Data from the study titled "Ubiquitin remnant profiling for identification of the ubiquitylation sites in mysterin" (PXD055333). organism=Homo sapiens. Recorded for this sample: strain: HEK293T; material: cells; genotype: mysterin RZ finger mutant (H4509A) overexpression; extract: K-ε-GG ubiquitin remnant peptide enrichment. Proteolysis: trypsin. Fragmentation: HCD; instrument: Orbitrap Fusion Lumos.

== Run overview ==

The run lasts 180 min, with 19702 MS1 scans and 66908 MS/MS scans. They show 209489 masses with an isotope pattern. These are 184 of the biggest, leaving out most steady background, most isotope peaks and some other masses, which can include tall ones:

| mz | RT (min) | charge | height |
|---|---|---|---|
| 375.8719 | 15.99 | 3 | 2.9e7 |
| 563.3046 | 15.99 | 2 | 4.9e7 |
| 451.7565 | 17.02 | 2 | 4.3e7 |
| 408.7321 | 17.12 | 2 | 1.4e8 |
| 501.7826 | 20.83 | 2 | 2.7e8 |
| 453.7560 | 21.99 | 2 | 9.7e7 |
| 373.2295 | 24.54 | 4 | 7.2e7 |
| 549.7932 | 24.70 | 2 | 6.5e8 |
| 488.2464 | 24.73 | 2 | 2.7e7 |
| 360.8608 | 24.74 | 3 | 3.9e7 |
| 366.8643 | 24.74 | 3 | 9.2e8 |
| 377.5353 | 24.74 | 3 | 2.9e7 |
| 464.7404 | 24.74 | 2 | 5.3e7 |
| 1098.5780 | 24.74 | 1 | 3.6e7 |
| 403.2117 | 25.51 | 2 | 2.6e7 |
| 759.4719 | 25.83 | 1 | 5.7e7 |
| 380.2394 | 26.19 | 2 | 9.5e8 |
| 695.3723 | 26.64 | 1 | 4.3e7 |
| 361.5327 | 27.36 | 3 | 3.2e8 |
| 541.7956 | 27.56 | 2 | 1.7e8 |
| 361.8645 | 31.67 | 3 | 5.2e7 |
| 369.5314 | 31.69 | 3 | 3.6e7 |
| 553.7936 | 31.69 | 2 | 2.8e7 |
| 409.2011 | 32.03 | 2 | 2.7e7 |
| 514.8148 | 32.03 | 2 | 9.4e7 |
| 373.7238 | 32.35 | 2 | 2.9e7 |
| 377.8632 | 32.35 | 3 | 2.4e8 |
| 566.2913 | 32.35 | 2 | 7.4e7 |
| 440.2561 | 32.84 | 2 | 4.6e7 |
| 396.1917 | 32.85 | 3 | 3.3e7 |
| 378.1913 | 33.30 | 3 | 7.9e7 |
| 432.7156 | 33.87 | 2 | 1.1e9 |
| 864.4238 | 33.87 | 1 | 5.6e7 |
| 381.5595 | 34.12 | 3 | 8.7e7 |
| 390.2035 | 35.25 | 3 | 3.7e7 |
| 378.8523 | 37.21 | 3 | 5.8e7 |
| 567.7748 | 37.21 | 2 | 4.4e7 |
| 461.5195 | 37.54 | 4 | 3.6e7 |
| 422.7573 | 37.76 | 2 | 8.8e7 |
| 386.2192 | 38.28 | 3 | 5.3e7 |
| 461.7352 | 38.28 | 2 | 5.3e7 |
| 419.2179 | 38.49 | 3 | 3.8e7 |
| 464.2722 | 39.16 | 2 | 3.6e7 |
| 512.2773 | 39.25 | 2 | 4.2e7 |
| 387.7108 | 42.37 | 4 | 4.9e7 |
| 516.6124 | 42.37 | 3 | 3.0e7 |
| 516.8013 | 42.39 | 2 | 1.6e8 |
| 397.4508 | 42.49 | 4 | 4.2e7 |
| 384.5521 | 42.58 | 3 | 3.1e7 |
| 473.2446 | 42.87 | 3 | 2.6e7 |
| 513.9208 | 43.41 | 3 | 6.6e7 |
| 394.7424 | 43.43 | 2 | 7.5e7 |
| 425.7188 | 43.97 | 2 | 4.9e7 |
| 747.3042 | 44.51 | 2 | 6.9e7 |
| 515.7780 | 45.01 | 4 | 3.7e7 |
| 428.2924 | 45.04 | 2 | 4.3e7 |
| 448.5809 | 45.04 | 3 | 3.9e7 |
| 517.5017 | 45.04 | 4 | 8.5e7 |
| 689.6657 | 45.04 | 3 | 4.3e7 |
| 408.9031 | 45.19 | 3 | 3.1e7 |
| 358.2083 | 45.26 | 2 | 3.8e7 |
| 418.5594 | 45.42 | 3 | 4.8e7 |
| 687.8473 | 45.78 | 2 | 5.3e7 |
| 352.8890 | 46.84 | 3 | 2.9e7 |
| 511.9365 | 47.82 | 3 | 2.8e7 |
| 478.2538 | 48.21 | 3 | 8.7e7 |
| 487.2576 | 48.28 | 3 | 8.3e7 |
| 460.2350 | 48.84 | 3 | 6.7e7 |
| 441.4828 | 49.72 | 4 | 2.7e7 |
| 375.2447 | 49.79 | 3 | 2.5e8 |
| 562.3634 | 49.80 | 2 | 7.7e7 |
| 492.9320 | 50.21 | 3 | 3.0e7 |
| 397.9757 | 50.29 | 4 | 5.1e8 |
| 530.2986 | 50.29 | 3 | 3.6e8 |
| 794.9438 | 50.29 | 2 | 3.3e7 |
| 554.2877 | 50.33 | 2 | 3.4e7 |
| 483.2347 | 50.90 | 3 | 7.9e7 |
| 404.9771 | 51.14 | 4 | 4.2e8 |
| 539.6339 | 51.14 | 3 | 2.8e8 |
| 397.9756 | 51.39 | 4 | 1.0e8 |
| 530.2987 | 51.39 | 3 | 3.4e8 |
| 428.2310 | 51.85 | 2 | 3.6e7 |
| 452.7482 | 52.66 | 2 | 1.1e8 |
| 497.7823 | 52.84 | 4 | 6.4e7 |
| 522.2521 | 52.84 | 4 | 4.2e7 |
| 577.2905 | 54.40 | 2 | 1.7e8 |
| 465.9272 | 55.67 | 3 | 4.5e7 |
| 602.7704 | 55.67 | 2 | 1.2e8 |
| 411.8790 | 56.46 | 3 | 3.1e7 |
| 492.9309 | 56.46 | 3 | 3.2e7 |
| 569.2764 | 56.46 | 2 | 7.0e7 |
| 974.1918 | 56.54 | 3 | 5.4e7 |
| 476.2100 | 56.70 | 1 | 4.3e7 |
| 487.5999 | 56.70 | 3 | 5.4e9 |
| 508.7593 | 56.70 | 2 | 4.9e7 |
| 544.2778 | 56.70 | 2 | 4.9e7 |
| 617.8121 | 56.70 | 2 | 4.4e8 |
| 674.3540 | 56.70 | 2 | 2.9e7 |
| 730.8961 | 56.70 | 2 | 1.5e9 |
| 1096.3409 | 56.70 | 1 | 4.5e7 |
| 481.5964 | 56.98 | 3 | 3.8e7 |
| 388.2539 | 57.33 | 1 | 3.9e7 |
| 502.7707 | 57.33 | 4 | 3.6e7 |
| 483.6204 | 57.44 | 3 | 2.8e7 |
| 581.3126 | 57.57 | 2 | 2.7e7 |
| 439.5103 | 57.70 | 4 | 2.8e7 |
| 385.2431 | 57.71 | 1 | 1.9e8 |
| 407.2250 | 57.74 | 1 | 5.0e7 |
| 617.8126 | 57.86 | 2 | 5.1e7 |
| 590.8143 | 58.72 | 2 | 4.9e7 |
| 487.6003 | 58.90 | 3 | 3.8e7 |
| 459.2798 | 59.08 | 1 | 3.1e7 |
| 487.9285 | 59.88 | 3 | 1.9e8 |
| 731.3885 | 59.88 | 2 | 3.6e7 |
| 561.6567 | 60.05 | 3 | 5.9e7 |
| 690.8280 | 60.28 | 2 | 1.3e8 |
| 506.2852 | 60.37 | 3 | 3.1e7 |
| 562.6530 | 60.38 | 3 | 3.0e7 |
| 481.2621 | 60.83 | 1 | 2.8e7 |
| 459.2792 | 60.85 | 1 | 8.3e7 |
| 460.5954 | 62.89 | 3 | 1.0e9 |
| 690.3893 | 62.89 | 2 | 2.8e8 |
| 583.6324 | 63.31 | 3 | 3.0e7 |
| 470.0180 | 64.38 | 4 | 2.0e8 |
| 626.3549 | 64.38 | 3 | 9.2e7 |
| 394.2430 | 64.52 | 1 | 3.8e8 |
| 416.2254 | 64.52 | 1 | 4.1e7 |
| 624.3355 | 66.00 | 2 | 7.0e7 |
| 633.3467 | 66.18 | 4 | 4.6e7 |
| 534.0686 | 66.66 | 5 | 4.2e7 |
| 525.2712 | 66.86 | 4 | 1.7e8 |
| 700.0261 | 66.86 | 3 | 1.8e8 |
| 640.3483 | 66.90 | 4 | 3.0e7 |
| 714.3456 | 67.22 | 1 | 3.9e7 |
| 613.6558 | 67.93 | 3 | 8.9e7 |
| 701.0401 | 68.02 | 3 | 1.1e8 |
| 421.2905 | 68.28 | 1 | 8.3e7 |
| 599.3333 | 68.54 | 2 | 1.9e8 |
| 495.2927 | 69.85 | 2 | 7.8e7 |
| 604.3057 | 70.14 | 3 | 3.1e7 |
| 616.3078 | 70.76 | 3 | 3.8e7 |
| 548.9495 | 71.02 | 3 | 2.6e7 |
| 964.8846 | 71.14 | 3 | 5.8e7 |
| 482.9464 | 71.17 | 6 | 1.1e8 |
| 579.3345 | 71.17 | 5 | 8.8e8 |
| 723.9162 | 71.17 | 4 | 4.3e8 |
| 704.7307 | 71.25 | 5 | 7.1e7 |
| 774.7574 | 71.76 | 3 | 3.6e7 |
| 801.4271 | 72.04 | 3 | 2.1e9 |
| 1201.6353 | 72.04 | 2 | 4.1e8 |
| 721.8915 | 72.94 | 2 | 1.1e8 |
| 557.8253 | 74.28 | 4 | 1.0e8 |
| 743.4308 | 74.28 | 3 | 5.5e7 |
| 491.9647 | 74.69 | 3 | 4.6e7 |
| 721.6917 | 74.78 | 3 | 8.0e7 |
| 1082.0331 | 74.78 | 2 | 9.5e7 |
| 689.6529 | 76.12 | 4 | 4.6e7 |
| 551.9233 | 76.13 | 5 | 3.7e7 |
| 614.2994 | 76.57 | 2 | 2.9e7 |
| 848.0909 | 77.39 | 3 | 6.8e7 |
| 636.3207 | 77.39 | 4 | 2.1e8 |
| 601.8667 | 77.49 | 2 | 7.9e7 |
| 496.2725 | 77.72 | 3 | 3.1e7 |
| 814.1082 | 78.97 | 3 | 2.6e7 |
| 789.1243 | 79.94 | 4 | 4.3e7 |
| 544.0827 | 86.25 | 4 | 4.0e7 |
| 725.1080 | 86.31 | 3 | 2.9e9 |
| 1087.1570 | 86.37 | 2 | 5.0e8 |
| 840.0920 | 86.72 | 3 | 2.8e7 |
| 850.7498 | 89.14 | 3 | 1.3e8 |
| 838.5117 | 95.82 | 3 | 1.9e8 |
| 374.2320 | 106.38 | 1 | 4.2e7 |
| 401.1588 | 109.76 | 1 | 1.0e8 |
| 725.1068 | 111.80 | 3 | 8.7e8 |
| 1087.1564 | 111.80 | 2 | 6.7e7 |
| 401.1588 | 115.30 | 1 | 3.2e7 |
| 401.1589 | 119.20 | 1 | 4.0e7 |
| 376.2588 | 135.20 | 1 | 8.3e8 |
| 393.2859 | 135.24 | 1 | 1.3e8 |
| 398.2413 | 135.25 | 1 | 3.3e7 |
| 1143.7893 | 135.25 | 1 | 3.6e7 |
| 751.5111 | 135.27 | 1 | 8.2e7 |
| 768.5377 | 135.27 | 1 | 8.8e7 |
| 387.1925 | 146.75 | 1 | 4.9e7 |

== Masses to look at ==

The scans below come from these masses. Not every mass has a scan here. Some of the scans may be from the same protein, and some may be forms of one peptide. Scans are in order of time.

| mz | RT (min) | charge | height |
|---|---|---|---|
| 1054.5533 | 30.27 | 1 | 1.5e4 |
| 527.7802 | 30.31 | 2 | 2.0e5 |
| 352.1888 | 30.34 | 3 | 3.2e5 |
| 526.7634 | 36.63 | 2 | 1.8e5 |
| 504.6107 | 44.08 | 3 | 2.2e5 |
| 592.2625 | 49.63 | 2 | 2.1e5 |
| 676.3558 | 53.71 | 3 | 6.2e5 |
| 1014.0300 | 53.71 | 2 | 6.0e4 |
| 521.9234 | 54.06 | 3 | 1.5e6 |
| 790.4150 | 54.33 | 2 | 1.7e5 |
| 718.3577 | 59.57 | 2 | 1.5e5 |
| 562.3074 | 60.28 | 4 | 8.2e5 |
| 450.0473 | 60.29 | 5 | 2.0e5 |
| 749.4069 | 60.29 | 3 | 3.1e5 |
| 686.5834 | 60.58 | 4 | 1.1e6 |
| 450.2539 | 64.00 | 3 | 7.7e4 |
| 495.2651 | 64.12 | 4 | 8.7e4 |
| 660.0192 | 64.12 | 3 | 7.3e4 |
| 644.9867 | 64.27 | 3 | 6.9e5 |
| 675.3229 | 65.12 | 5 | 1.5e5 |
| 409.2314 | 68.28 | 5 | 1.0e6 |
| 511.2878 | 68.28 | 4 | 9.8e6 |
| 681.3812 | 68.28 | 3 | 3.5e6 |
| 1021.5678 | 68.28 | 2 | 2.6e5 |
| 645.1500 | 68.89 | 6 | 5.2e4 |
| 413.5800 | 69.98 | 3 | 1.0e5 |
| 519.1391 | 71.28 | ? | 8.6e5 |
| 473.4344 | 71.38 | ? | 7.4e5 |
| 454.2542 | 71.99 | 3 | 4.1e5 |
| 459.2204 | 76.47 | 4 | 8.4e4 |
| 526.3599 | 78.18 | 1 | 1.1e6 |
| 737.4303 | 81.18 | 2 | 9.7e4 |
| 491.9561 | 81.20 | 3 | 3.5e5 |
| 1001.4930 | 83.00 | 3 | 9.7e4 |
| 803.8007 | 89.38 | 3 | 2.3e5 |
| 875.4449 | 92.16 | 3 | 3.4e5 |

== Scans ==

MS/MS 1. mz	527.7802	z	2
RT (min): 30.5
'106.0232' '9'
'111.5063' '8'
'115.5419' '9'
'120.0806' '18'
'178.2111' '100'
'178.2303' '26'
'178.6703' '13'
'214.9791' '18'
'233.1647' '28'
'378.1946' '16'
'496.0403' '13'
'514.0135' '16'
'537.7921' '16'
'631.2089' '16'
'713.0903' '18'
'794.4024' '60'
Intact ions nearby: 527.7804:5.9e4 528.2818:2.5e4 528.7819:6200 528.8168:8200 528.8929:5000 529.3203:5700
Ions assigned: 120.08 [Imm-F] | 233.16 [a2] | 378.19 [y4] | 794.40 [y7]
Candidate: LFSSK[GG]SSGK (confidence 85%)
Source protein: Endoplasmic reticulum membrane protein complex subunit 7 (EMC7, Q9NPA0)

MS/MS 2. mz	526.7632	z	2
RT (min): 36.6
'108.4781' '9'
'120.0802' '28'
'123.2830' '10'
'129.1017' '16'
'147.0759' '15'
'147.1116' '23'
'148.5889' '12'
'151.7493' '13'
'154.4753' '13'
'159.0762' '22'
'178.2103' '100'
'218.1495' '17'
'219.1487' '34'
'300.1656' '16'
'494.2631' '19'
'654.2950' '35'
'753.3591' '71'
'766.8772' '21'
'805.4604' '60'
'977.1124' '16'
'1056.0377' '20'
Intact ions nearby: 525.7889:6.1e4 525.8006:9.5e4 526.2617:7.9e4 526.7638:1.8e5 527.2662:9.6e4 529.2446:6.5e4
Ions assigned: 120.08 [Imm-F] | 129.10 [y1-H2O] | 147.11 [y1] | 218.15 [y2] | 300.17 [b2] | 494.26 [y4] | 654.30 [y5] | 753.36 [y6]
Candidate: GK[GG]VC[Carbamidomethyl]FEAK (confidence 99%)
Source protein: Heterogeneous nuclear ribonucleoprotein U-like protein 2 (HNRNPUL2, Q1KMD3)

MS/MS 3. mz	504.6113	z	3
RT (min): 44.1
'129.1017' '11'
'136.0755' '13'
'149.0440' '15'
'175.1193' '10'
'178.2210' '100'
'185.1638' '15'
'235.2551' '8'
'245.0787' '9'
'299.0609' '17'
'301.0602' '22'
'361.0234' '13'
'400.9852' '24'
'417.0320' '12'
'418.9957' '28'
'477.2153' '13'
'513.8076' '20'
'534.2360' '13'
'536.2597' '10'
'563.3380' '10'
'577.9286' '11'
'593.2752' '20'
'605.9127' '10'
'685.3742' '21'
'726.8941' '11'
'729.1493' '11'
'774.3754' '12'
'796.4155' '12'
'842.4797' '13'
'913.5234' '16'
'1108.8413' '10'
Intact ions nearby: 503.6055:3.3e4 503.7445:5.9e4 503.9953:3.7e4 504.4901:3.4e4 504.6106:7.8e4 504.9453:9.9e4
Ions assigned: 175.12 [y1] | 513.81 [y8²⁺] | 563.34 [y9²⁺] | 685.37 [y11²⁺] | 842.48 [y6] | 913.52 [y7]
Candidate: AADEVLAEAK[GG]KPR (confidence 55%) or AADEVLAEAKK[GG]PR (confidence 45%)
Source protein: Parafibromin (CDC73, Q6P1J9)

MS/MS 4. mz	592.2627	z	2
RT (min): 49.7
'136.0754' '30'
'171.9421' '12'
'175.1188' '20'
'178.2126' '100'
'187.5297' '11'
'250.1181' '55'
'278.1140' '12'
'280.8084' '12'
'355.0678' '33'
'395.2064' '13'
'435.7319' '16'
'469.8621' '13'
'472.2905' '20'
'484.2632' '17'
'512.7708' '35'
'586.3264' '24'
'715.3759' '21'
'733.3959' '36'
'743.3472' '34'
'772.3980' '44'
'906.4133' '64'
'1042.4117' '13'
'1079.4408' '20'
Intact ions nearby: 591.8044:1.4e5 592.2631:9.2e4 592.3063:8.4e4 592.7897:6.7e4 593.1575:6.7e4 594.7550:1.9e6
Ions assigned: 136.08 [Imm-Y] | 175.12 [y1] | 250.12 [a2] | 278.11 [b2] | 395.21 [y3] | 743.35 [y6] | 906.41 [y7]
Candidate: NYYGYQGYR (confidence 99%)
Source protein: Heterogeneous nuclear ribonucleoprotein U-like protein 2 (HNRNPUL2, Q1KMD3)

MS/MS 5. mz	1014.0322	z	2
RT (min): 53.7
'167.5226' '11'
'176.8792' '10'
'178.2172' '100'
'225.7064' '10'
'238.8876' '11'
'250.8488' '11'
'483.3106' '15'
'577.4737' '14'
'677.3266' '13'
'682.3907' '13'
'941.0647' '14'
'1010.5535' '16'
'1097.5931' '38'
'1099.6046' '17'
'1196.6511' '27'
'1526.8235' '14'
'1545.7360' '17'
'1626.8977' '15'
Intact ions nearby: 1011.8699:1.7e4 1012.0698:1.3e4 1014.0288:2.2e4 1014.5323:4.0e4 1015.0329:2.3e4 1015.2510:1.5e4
Ions assigned: 682.39 [y6] | 1010.55 [y9] | 1097.59 [y10] | 1196.65 [y11] | 1545.74 [b14] | 1626.90 [y14]
Candidate: GNTQTSK[GG]VSSLQAEPLPR (confidence 90%)
Source protein: Rab3 GTPase-activating protein non-catalytic subunit (RAB3GAP2, Q9H2M9)

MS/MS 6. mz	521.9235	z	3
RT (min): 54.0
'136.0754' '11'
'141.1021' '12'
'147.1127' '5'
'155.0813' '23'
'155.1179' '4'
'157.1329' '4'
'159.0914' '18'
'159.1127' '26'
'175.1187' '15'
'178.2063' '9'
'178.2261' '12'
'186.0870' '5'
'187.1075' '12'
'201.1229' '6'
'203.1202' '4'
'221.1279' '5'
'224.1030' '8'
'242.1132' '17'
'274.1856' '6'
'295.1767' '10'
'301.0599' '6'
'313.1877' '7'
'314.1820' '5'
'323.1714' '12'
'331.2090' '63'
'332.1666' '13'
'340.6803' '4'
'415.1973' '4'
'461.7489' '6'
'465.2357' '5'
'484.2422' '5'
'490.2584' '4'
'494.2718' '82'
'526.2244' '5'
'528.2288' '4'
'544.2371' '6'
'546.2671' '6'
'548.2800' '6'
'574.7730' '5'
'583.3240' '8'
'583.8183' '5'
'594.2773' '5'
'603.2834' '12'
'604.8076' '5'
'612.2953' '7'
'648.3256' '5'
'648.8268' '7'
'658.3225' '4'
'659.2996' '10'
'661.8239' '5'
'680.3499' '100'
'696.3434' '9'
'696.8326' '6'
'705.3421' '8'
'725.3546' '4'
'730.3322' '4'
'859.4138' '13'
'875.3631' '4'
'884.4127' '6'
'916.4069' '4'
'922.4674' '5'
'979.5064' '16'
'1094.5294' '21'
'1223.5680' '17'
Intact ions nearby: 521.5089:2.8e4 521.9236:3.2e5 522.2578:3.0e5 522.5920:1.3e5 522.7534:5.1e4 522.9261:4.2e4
Ions assigned: 136.08 [Imm-Y] | 155.08 [b2] | 159.09 [Imm-W] | 159.11 [int SV-CO] | 175.12 [y1] | 187.11 [int SV] | 224.10 [b3-H2O] | 242.11 [b3] | 274.19 [y2] | 314.18 [y3-NH3] | 323.17 [b4-H2O] | 331.21 [y3] | 332.17 [y5-NH3²⁺] | 340.68 [y5²⁺] | 461.75 [y6²⁺] | 490.26 [y7²⁺] | 494.27 [y4] | 528.23 [int PSVED] | 544.24 [int EDGK[GG]] | 603.28 [y9-H2O²⁺] | 612.30 [y9²⁺] | 661.82 [y10²⁺] | 680.35 [y5] | 696.34 [y11-H2O²⁺] | 696.83 [y11-NH3²⁺] | 705.34 [y11²⁺] | 884.41 [b8] | 979.51 [y7] | 1094.53 [y8] | 1223.57 [y9]
Candidate: GPSVEDGK[GG]WYGVR (confidence 99%)
Source protein: Neurensin-2 (NRSN2, Q9GZP1)

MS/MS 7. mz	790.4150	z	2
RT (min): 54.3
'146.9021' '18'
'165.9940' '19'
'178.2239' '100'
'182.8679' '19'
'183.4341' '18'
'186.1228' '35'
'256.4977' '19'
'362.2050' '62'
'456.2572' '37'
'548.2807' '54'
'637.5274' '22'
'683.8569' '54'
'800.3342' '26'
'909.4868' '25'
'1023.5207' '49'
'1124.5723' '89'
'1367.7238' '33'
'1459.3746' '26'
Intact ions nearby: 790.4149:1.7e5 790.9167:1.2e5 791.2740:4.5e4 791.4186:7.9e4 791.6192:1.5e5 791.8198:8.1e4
Ions assigned: 186.12 [a2] | 362.21 [y4] | 456.26 [b3] | 548.28 [y5] | 683.86 [y11²⁺] | 909.49 [y8] | 1023.52 [y9] | 1124.57 [y10]
Candidate: NVK[GG]TNYVVWGTGK (confidence 99%)
Source protein: Parafibromin (CDC73, Q6P1J9)

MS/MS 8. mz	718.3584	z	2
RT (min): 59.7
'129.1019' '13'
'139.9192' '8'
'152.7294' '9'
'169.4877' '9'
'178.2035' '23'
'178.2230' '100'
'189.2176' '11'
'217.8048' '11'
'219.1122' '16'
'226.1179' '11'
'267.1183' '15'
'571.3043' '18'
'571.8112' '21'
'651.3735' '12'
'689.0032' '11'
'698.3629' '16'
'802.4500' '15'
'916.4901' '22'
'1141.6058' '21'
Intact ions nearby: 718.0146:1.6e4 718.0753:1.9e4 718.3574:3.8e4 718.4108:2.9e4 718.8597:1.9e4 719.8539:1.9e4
Ions assigned: 129.10 [y1-H2O] | 267.12 [a2] | 571.30 [y10²⁺] | 571.81 [y10²⁺ isotope] | 802.45 [y7] | 916.49 [y8] | 1141.61 [y10]
Candidate: YMPQNPC[Carbamidomethyl]IIATK (confidence 90%)
Source protein: Histone-binding protein RBBP4 (RBBP4, Q09028)

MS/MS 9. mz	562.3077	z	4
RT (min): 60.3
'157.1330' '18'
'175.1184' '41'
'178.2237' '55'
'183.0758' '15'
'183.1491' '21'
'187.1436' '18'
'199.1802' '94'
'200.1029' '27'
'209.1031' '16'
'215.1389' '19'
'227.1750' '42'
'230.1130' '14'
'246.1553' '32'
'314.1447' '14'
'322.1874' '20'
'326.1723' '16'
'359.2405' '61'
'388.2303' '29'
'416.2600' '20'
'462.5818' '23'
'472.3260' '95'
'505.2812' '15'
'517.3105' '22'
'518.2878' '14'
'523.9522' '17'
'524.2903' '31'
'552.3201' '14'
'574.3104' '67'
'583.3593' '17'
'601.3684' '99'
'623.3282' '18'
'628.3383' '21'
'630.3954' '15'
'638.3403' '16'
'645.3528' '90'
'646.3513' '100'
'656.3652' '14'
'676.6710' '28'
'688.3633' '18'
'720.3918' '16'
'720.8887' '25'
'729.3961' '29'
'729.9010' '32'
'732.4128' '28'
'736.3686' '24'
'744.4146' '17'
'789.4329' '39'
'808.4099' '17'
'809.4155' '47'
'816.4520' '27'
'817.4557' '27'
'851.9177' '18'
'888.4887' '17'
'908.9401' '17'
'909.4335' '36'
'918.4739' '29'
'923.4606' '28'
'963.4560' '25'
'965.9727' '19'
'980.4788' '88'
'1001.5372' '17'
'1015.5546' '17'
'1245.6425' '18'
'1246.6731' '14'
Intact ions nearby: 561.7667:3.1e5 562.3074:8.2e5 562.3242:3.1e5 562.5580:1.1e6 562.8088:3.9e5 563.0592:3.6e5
Ions assigned: 157.13 [a2] | 175.12 [y1] | 246.16 [y2] | 322.19 [b3] | 359.24 [y3] | 472.33 [y4] | 583.36 [y5-H2O] | 601.37 [y5] | 656.37 [b11-NH3²⁺] | 720.39 [b12-H2O²⁺] | 720.89 [b12-NH3²⁺] | 729.40 [b12²⁺] | 729.90 [b12²⁺ isotope] | 732.41 [y6] | 789.43 [y7] | 918.47 [y8]
Candidate: LAHALLHTQTK[GG]EGMELLAR (confidence 99%)
Source protein: Rab3 GTPase-activating protein non-catalytic subunit (RAB3GAP2, Q9H2M9)

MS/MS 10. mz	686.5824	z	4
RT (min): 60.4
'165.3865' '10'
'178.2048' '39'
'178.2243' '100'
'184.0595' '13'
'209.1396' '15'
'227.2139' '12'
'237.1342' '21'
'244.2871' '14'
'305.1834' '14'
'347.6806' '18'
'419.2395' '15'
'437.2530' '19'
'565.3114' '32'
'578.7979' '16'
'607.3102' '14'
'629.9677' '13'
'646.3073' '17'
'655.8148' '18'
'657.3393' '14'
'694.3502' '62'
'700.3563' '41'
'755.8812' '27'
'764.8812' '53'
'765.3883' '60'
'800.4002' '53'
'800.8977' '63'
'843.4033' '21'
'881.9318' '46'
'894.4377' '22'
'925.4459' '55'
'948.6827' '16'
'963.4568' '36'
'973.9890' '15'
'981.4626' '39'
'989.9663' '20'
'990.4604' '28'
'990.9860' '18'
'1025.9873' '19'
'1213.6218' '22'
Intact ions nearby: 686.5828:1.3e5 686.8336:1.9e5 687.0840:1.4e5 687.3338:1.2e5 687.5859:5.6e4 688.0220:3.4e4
Ions assigned: 209.14 [a2] | 237.13 [b2] | 305.18 [y3] | 347.68 [b6²⁺] | 419.24 [b4-H2O] | 437.25 [b4] | 565.31 [b5] | 578.80 [y9²⁺] | 607.31 [y10²⁺] | 694.35 [b6] | 700.36 [y12²⁺] | 755.88 [y13-H2O²⁺] | 764.88 [y13²⁺] | 765.39 [b7] | 800.40 [y14²⁺] | 800.90 [y14²⁺ isotope] | 843.40 [y7] | 881.93 [y15²⁺] | 894.44 [b8] | 925.45 [y16²⁺] | 963.46 [b9-H2O] | 981.46 [b9] | 989.97 [y17²⁺] | 990.46 [y17²⁺ isotope] | 1213.62 [y10]
Candidate: HVSIQEAESYAESVGAK[GG]HYHTSAK (confidence 95%) or HVSIQEAESYAESVGAKHYHTSAK[GG] (confidence 5%)
Source protein: Ras-related protein Rab-21 (RAB21, Q9UL25)

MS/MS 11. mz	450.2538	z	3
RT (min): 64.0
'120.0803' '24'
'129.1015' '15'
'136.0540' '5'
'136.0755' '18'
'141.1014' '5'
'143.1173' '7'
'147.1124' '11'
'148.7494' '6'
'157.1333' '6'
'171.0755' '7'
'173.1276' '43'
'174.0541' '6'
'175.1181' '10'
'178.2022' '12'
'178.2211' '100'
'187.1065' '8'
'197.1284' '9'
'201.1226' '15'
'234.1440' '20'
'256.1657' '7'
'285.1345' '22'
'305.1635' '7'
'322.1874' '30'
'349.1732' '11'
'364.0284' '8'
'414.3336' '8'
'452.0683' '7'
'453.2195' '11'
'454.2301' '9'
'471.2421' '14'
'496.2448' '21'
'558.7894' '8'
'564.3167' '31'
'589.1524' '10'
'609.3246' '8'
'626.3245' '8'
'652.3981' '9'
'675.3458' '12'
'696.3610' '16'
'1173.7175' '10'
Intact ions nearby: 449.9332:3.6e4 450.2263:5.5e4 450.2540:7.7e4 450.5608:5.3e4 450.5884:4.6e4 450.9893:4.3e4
Ions assigned: 120.08 [Imm-F] | 129.10 [y1-H2O] | 147.11 [y1] | 173.13 [a2] | 201.12 [b2] | 234.14 [y2] | 305.16 [y5²⁺] | 349.17 [y3] | 496.24 [y4] | 609.32 [y5] | 696.36 [y6]
Candidate: TVK[GG]PLSLFDSK (confidence 99%)
Source protein: Rab3 GTPase-activating protein non-catalytic subunit (RAB3GAP2, Q9H2M9)

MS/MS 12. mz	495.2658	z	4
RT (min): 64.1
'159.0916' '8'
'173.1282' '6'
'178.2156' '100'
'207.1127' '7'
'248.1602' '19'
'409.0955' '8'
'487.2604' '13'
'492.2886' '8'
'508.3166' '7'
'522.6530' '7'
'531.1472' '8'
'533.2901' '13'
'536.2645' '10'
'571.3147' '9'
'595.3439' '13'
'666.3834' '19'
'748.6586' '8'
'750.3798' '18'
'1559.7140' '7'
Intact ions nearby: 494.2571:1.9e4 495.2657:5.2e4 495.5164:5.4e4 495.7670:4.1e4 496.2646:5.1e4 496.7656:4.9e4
Ions assigned: 248.16 [y2] | 508.32 [y4] | 536.26 [b8²⁺] | 595.34 [y5] | 666.38 [y6]
Candidate: FNDK[GG]HITTLQASFLTK (confidence 90%)
Source protein: Ras-related protein Rab-21 (RAB21, Q9UL25)

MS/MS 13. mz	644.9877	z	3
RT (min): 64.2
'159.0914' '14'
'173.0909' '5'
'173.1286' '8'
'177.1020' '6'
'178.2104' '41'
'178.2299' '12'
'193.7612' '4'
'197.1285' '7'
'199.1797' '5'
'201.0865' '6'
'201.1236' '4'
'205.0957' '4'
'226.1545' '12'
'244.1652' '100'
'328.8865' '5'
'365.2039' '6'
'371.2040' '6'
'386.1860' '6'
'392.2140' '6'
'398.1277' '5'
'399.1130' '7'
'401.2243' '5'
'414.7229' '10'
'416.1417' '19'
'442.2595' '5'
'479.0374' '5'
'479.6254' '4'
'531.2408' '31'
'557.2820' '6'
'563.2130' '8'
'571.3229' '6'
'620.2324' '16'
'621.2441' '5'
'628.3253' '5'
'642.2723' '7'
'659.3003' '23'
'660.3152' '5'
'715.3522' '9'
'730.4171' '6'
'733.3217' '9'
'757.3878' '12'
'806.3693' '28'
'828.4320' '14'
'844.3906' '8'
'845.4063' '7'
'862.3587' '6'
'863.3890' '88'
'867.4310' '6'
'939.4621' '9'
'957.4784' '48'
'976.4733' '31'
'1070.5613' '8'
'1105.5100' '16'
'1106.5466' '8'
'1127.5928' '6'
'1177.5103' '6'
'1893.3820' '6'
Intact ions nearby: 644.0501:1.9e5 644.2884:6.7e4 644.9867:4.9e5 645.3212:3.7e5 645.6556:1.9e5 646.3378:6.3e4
Ions assigned: 159.09 [Imm-W] | 173.09 [int AE-CO] | 173.13 [a2] | 177.10 [int GF-CO] | 201.09 [int AE] | 201.12 [b2] | 205.10 [int GF] | 226.15 [y2-H2O] | 244.17 [y2] | 371.20 [int K[GG]Q] | 414.72 [b6²⁺] | 416.14 [int QGDD] | 531.24 [y5] | 557.28 [int K[GG]QW] | 571.32 [b4] | 642.27 [y6-NH3] | 659.30 [y6] | 806.37 [y7] | 828.43 [b6] | 845.41 [b14²⁺] | 863.39 [y8] | 939.46 [b7-H2O] | 957.48 [b7] | 976.47 [y9] | 1070.56 [b8] | 1105.51 [y10] | 1127.59 [b9]
Candidate: ISK[GG]QWAEIGFQGDDPK (confidence 99%)
Source protein: ELMO domain-containing protein 2 (ELMOD2, Q8IZ81)

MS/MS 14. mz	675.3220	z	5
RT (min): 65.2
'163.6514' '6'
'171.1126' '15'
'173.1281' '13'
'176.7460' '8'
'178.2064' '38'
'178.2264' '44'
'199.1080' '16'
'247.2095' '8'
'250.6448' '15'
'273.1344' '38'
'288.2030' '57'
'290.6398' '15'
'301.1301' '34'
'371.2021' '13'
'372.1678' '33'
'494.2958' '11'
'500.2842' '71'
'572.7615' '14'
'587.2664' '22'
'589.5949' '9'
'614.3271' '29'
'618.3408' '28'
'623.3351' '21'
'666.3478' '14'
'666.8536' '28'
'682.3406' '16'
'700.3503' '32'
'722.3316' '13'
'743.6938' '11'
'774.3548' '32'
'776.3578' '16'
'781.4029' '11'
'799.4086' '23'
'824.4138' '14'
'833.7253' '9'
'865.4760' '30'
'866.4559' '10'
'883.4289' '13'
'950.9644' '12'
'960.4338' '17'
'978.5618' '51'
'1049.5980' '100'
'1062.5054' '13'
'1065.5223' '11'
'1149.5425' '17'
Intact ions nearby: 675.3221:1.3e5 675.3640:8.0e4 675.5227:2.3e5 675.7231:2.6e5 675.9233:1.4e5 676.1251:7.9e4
Ions assigned: 171.11 [a2] | 199.11 [b2] | 250.64 [y4²⁺] | 288.20 [y2] | 500.28 [y4] | 572.76 [y10²⁺] | 587.27 [b6] | 614.33 [y5] | 682.34 [b7-H2O] | 700.35 [b7] | 743.69 [b19³⁺] | 774.35 [y6] | 781.40 [b8-H2O] | 799.41 [b8] | 960.43 [y8]
Candidate: TPSSDVLVFDYTKHPSK[GG]PDPSGEC[Carbamidomethyl]NPDLR (confidence 50%) or TPSSDVLVFDYTK[GG]HPSKPDPSGEC[Carbamidomethyl]NPDLR (confidence 35%)
Source protein: Histone-binding protein RBBP4 (RBBP4, Q09028)

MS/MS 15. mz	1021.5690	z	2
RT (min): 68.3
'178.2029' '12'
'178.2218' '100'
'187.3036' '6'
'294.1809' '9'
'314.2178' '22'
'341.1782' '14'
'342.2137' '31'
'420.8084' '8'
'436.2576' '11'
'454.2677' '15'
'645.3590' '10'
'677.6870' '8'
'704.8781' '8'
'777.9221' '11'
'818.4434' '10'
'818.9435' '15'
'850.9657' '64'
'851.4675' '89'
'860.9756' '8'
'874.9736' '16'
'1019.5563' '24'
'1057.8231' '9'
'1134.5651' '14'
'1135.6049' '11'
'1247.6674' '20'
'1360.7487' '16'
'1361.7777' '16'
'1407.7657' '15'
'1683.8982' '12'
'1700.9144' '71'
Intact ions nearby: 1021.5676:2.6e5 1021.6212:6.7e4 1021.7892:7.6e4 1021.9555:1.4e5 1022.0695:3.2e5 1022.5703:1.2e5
Ions assigned: 294.18 [y2] | 314.22 [a2] | 342.21 [b2] | 454.27 [int PDKL] | 645.36 [y5] | 818.44 [b14²⁺] | 818.94 [b14²⁺ isotope] | 850.97 [y15²⁺] | 851.47 [y15²⁺ isotope] | 874.97 [b15²⁺] | 1019.56 [y9] | 1134.57 [y10] | 1247.67 [y11] | 1360.75 [y12] | 1683.90 [y15-NH3] | 1700.91 [y15]
Candidate: K[GG]VPDKLLDSSTVTHLFK (confidence 99%)
Source protein: Proteasome subunit alpha type-6 (PSMA6, P60900)

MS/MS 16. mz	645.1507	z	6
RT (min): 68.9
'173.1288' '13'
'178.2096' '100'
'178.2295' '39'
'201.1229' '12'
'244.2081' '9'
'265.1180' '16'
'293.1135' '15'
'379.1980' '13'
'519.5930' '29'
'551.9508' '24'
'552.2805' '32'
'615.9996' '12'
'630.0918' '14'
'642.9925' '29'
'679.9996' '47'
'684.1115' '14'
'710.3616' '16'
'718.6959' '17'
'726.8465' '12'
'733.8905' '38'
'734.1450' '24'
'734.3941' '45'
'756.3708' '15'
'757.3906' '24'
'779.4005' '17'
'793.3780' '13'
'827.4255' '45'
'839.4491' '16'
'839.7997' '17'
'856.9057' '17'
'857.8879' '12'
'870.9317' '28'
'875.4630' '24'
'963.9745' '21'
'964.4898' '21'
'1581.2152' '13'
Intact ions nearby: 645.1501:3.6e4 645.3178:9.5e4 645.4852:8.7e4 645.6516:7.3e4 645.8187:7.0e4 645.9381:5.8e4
Ions assigned: 519.59 [y14³⁺] | 551.95 [y15³⁺] | 552.28 [y15³⁺ isotope] | 642.99 [y17³⁺] | 710.36 [y13²⁺] | 718.70 [y19³⁺] | 827.43 [y15²⁺] | 856.91 [b13²⁺] | 870.93 [y16²⁺] | 963.97 [y17²⁺]
Candidate: LHSFESHK[GG]DEIFQVQWSPHNETILASSGTDRR (confidence 60%)
Source protein: Histone-binding protein RBBP4 (RBBP4, Q09028), if the peptide is right

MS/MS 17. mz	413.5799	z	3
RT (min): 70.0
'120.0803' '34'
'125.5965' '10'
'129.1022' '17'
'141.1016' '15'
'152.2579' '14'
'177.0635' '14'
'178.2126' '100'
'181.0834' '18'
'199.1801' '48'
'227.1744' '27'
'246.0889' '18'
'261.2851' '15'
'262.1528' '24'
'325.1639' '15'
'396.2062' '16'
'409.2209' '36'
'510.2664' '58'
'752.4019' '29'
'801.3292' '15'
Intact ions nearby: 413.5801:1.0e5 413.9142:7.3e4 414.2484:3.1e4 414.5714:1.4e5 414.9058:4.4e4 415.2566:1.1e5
Ions assigned: 120.08 [Imm-F] | 199.18 [a2] | 227.17 [b2] | 262.15 [y2] | 409.22 [y3] | 510.27 [y4] | 752.40 [y5]
Candidate: LLLFK[GG]TFSR (confidence 99%)
Source protein: Heterogeneous nuclear ribonucleoprotein U-like protein 2 (HNRNPUL2, Q1KMD3)

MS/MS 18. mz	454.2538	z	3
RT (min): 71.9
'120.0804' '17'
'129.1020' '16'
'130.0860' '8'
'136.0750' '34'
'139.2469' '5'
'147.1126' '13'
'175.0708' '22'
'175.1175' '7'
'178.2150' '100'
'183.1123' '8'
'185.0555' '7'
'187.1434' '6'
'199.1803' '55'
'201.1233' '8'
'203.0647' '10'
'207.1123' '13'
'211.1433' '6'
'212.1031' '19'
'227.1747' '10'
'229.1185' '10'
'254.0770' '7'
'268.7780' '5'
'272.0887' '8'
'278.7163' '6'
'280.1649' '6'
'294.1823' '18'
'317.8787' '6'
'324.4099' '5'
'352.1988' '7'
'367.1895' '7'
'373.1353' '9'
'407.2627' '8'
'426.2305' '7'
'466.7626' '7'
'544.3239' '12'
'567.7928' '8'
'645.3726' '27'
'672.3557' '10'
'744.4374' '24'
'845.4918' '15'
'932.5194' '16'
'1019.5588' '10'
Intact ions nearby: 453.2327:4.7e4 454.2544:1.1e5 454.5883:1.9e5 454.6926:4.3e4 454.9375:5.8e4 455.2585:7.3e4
Compared with scan 15, this peptide measures about 681.38 Da lighter. Shared peaks include scan 15's y2, y5 and y9.
Ions assigned: 120.08 [Imm-F] | 129.10 [y1-H2O] | 130.09 [y1-NH3] | 147.11 [y1] | 175.07 [int SS] | 183.11 [int TV-H2O] | 185.06 [int DS-H2O] | 199.18 [a2] | 201.12 [int TV] | 203.06 [int DS] | 227.17 [b2] | 229.12 [int LD] | 294.18 [y2] | 352.20 [int THL] | 407.26 [y3] | 466.76 [y8²⁺] | 544.32 [y4] | 567.79 [y10²⁺] | 645.37 [y5] | 744.44 [y6] | 845.49 [y7] | 932.52 [y8] | 1019.56 [y9]
Candidate: LLDSSTVTHLFK (confidence 99%)
Source protein: Proteasome subunit alpha type-6 (PSMA6, P60900)

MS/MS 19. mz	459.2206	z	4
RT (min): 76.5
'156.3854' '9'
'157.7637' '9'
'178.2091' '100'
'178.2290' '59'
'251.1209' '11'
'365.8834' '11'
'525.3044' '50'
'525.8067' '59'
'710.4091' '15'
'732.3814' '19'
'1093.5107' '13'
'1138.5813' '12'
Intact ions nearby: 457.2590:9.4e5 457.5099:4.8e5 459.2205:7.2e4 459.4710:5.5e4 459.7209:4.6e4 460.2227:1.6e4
Ions assigned: 251.12 [a2] | 525.30 [y7²⁺] | 525.81 [y7²⁺ isotope] | 710.41 [y5]
Candidate: FMEDMMPK[GG]VHWLR (confidence 60%)
Source protein: Ribulose-phosphate 3-epimerase (RPE, Q96AT9) (or a close relative), if the peptide is right

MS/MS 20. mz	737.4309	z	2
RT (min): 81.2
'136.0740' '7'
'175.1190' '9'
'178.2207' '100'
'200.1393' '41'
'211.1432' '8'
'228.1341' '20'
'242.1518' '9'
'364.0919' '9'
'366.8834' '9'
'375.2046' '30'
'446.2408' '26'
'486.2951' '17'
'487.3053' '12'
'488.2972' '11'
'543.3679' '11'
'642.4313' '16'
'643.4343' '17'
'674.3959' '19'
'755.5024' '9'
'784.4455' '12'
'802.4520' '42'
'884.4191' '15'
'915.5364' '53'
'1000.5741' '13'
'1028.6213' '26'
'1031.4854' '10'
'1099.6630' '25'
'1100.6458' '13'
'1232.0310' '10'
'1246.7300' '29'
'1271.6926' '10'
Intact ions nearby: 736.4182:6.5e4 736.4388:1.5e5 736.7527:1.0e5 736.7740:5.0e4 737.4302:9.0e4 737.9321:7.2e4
Ions assigned: 175.12 [y1] | 200.14 [a2] | 228.13 [b2] | 242.15 [int LQ] | 375.20 [b3] | 446.24 [b4] | 488.30 [y3] | 674.40 [y5] | 784.45 [y6-H2O] | 802.45 [y6] | 915.54 [y7] | 1028.62 [y8] | 1099.66 [y9] | 1246.73 [y10]
Candidate: NIFAILQSVK[GG]AR (confidence 99%)
Source protein: Parafibromin (CDC73, Q6P1J9)

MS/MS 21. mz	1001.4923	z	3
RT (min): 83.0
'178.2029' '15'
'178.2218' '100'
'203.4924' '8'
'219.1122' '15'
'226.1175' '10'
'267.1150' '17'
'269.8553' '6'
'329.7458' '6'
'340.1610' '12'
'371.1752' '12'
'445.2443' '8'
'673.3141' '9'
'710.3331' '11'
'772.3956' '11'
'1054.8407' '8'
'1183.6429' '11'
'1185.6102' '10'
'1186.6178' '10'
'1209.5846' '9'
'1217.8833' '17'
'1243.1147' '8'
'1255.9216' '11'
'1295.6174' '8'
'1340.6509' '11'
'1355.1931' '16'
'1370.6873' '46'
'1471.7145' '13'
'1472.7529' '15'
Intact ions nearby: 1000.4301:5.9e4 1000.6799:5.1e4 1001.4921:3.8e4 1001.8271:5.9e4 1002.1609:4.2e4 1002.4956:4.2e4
Ions assigned: 267.12 [a2] | 340.16 [int PQN] | 371.18 [int PC[Carbamidomethyl]I] | 445.24 [int TK[GG]T] | 673.31 [y5] | 710.33 [int PQNPC[Carbamidomethyl]I] | 772.40 [y6] | 1186.62 [y10] | 1370.69 [y12] | 1471.71 [y13]
Candidate: YMPQNPC[Carbamidomethyl]IIATK[GG]TPSSDVLVFDYTK (confidence 60%)
Source protein: Histone-binding protein RBBP4 (RBBP4, Q09028), if the peptide is right

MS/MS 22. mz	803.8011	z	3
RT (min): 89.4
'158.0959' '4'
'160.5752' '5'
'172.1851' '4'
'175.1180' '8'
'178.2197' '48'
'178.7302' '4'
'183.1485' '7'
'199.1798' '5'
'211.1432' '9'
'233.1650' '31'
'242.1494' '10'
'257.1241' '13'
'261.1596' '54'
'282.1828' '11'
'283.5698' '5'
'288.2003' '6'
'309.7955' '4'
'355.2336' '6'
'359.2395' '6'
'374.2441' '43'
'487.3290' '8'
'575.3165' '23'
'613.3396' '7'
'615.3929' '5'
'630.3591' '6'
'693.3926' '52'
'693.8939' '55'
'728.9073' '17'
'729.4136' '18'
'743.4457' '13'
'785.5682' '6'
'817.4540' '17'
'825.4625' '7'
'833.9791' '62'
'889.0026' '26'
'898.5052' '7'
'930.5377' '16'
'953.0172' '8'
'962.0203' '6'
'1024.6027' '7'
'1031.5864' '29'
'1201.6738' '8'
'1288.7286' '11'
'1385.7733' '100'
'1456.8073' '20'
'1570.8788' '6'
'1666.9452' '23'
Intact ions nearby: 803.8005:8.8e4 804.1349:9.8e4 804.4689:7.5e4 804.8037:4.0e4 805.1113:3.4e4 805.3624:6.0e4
Ions assigned: 175.12 [y1] | 183.15 [int PL-CO] | 211.14 [int PL] | 233.17 [a2] | 242.15 [int LQ] | 257.12 [int QQ] | 261.16 [b2] | 282.18 [int PLA] | 288.20 [y2] | 355.23 [int LLQ] | 359.24 [y3] | 374.24 [b3] | 487.33 [b4] | 575.32 [y5] | 615.39 [b5] | 693.39 [y12²⁺] | 693.89 [y12²⁺ isotope] | 728.91 [y13²⁺] | 729.41 [y13²⁺ isotope] | 743.45 [b6] | 817.45 [y6] | 825.46 [y15-NH3²⁺] | 833.98 [y15²⁺] | 889.00 [y16-H2O²⁺] | 930.54 [y7] | 1031.59 [y8] | 1201.67 [y10] | 1288.73 [y11] | 1385.77 [y12] | 1456.81 [y13] | 1666.95 [y15]
Candidate: LFLLQQPLAPSGLTLK[GG]SEALR (confidence 99%)
Source protein: Rhomboid domain-containing protein 2 (RHBDD2, Q6NTF9)

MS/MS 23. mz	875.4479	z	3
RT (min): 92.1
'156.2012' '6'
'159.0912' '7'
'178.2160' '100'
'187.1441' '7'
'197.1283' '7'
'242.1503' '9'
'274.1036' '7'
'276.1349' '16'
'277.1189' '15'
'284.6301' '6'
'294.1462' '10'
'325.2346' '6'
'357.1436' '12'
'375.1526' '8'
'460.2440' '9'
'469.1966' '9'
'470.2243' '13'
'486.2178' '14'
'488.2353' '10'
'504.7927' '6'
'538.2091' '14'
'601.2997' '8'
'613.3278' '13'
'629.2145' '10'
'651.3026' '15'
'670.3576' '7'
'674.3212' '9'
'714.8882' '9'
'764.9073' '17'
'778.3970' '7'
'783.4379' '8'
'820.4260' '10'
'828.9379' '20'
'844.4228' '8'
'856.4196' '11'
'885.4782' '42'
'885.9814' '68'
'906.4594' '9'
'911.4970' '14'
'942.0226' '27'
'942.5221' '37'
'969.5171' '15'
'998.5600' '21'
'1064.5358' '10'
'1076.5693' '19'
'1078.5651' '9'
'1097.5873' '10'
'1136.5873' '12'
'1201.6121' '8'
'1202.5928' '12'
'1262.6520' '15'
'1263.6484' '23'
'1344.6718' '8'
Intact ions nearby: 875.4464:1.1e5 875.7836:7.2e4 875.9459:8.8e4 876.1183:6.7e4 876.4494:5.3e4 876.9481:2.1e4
Ions assigned: 197.13 [a2] | 469.20 [b4] | 601.30 [y10²⁺] | 629.21 [b5] | 764.91 [y13²⁺] | 820.43 [y14-NH3²⁺] | 828.94 [y14²⁺] | 885.48 [y15²⁺] | 885.98 [y15²⁺ isotope] | 942.02 [y16²⁺] | 942.52 [y16²⁺ isotope] | 998.56 [y17²⁺] | 1064.54 [y9] | 1078.57 [y18²⁺]
Candidate: [Gln->pyro-Glu]-QLEDC[Carbamidomethyl]LILQTLLHSKGNTQTSK[GG] (confidence 85%)
Source protein: Rab3 GTPase-activating protein non-catalytic subunit (RAB3GAP2, Q9H2M9)

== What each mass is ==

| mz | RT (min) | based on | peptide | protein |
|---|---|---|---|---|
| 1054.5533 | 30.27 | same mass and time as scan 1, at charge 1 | LFSSK[GG]SSGK | EMC7 |
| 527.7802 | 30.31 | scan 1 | LFSSK[GG]SSGK | EMC7 |
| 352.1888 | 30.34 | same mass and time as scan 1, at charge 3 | LFSSK[GG]SSGK | EMC7 |
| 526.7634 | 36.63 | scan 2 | GK[GG]VC[Carbamidomethyl]FEAK | HNRNPUL2 |
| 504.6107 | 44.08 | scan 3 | AADEVLAEAK[GG]KPR (site uncertain) | CDC73 |
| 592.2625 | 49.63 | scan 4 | NYYGYQGYR | HNRNPUL2 |
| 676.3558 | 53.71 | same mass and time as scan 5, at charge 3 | GNTQTSK[GG]VSSLQAEPLPR | RAB3GAP2 |
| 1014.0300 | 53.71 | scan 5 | GNTQTSK[GG]VSSLQAEPLPR | RAB3GAP2 |
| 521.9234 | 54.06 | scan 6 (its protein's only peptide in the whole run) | GPSVEDGK[GG]WYGVR | NRSN2 (rests on one peptide) |
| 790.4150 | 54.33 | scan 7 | NVK[GG]TNYVVWGTGK | CDC73 |
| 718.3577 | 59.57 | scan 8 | YMPQNPC[Carbamidomethyl]IIATK | RBBP4 |
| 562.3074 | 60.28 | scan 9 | LAHALLHTQTK[GG]EGMELLAR | RAB3GAP2 |
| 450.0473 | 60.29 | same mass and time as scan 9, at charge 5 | LAHALLHTQTK[GG]EGMELLAR | RAB3GAP2 |
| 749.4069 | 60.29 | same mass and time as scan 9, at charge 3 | LAHALLHTQTK[GG]EGMELLAR | RAB3GAP2 |
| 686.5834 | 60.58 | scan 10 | HVSIQEAESYAESVGAK[GG]HYHTSAK (site uncertain) | RAB21 |
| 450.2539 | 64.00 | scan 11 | TVK[GG]PLSLFDSK | RAB3GAP2 |
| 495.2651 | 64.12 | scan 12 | FNDK[GG]HITTLQASFLTK | RAB21 |
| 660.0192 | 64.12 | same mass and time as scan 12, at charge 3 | FNDK[GG]HITTLQASFLTK | RAB21 |
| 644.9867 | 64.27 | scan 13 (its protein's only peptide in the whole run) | ISK[GG]QWAEIGFQGDDPK | ELMOD2 (rests on one peptide) |
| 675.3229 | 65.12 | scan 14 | TPSSDVLVFDYTKHPSK[GG]PDPSGEC[Carbamidomethyl]NPDLR (site uncertain) | RBBP4 |
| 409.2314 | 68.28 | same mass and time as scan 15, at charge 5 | K[GG]VPDKLLDSSTVTHLFK | PSMA6 |
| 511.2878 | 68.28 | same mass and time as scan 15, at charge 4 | K[GG]VPDKLLDSSTVTHLFK | PSMA6 |
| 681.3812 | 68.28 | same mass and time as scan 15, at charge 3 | K[GG]VPDKLLDSSTVTHLFK | PSMA6 |
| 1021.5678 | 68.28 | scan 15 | K[GG]VPDKLLDSSTVTHLFK | PSMA6 |
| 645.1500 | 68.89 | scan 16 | LHSFESHK[GG]DEIFQVQWSPHNETILASSGTDRR (uncertain) | RBBP4, if the peptide is right |
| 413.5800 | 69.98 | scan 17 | LLLFK[GG]TFSR | HNRNPUL2 |
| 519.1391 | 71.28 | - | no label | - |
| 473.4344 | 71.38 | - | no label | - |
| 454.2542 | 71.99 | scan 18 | LLDSSTVTHLFK | PSMA6 |
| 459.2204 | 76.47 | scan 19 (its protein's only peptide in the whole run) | FMEDMMPK[GG]VHWLR (uncertain) | RPE (or a close relative), if the peptide is right (rests on one peptide) |
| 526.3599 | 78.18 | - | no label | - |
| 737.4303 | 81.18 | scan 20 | NIFAILQSVK[GG]AR | CDC73 |
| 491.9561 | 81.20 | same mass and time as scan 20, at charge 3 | NIFAILQSVK[GG]AR | CDC73 |
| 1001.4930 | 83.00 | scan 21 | YMPQNPC[Carbamidomethyl]IIATK[GG]TPSSDVLVFDYTK (uncertain) | RBBP4, if the peptide is right |
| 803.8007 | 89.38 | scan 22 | LFLLQQPLAPSGLTLK[GG]SEALR | RHBDD2 |
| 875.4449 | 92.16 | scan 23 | [Gln->pyro-Glu]-QLEDC[Carbamidomethyl]LILQTLLHSKGNTQTSK[GG] | RAB3GAP2 |

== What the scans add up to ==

- Scans 2, 4 and 17: 3 peptides of Heterogeneous nuclear ribonucleoprotein U-like protein 2 (HNRNPUL2, Q1KMD3). These scans cover residues 290-297, 549-557 and 739-747 of its 747 residues.
- Scans 3, 7 and 20: 3 peptides of Parafibromin (CDC73, Q6P1J9). These scans cover residues 35-47, 127-139 and 248-259 of its 531 residues.
- Scans 5, 9, 11 and 23: 4 peptides of Rab3 GTPase-activating protein non-catalytic subunit (RAB3GAP2, Q9H2M9). These scans cover residues 892-924, 1175-1185 and 1312-1330 of its 1393 residues.
- Scans 8 and 14: 2 peptides of Histone-binding protein RBBP4 (RBBP4, Q09028). These scans cover residues 132-172 of its 425 residues. Scans 16 and 21 may belong here too.
- Scans 10 and 12: 2 peptides of Ras-related protein Rab-21 (RAB21, Q9UL25). These scans cover residues 44-59 and 141-164 of its 225 residues.
- Scans 15 and 18: 2 peptides of Proteasome subunit alpha type-6 (PSMA6, P60900). These scans cover residues 55-71 of its 246 residues.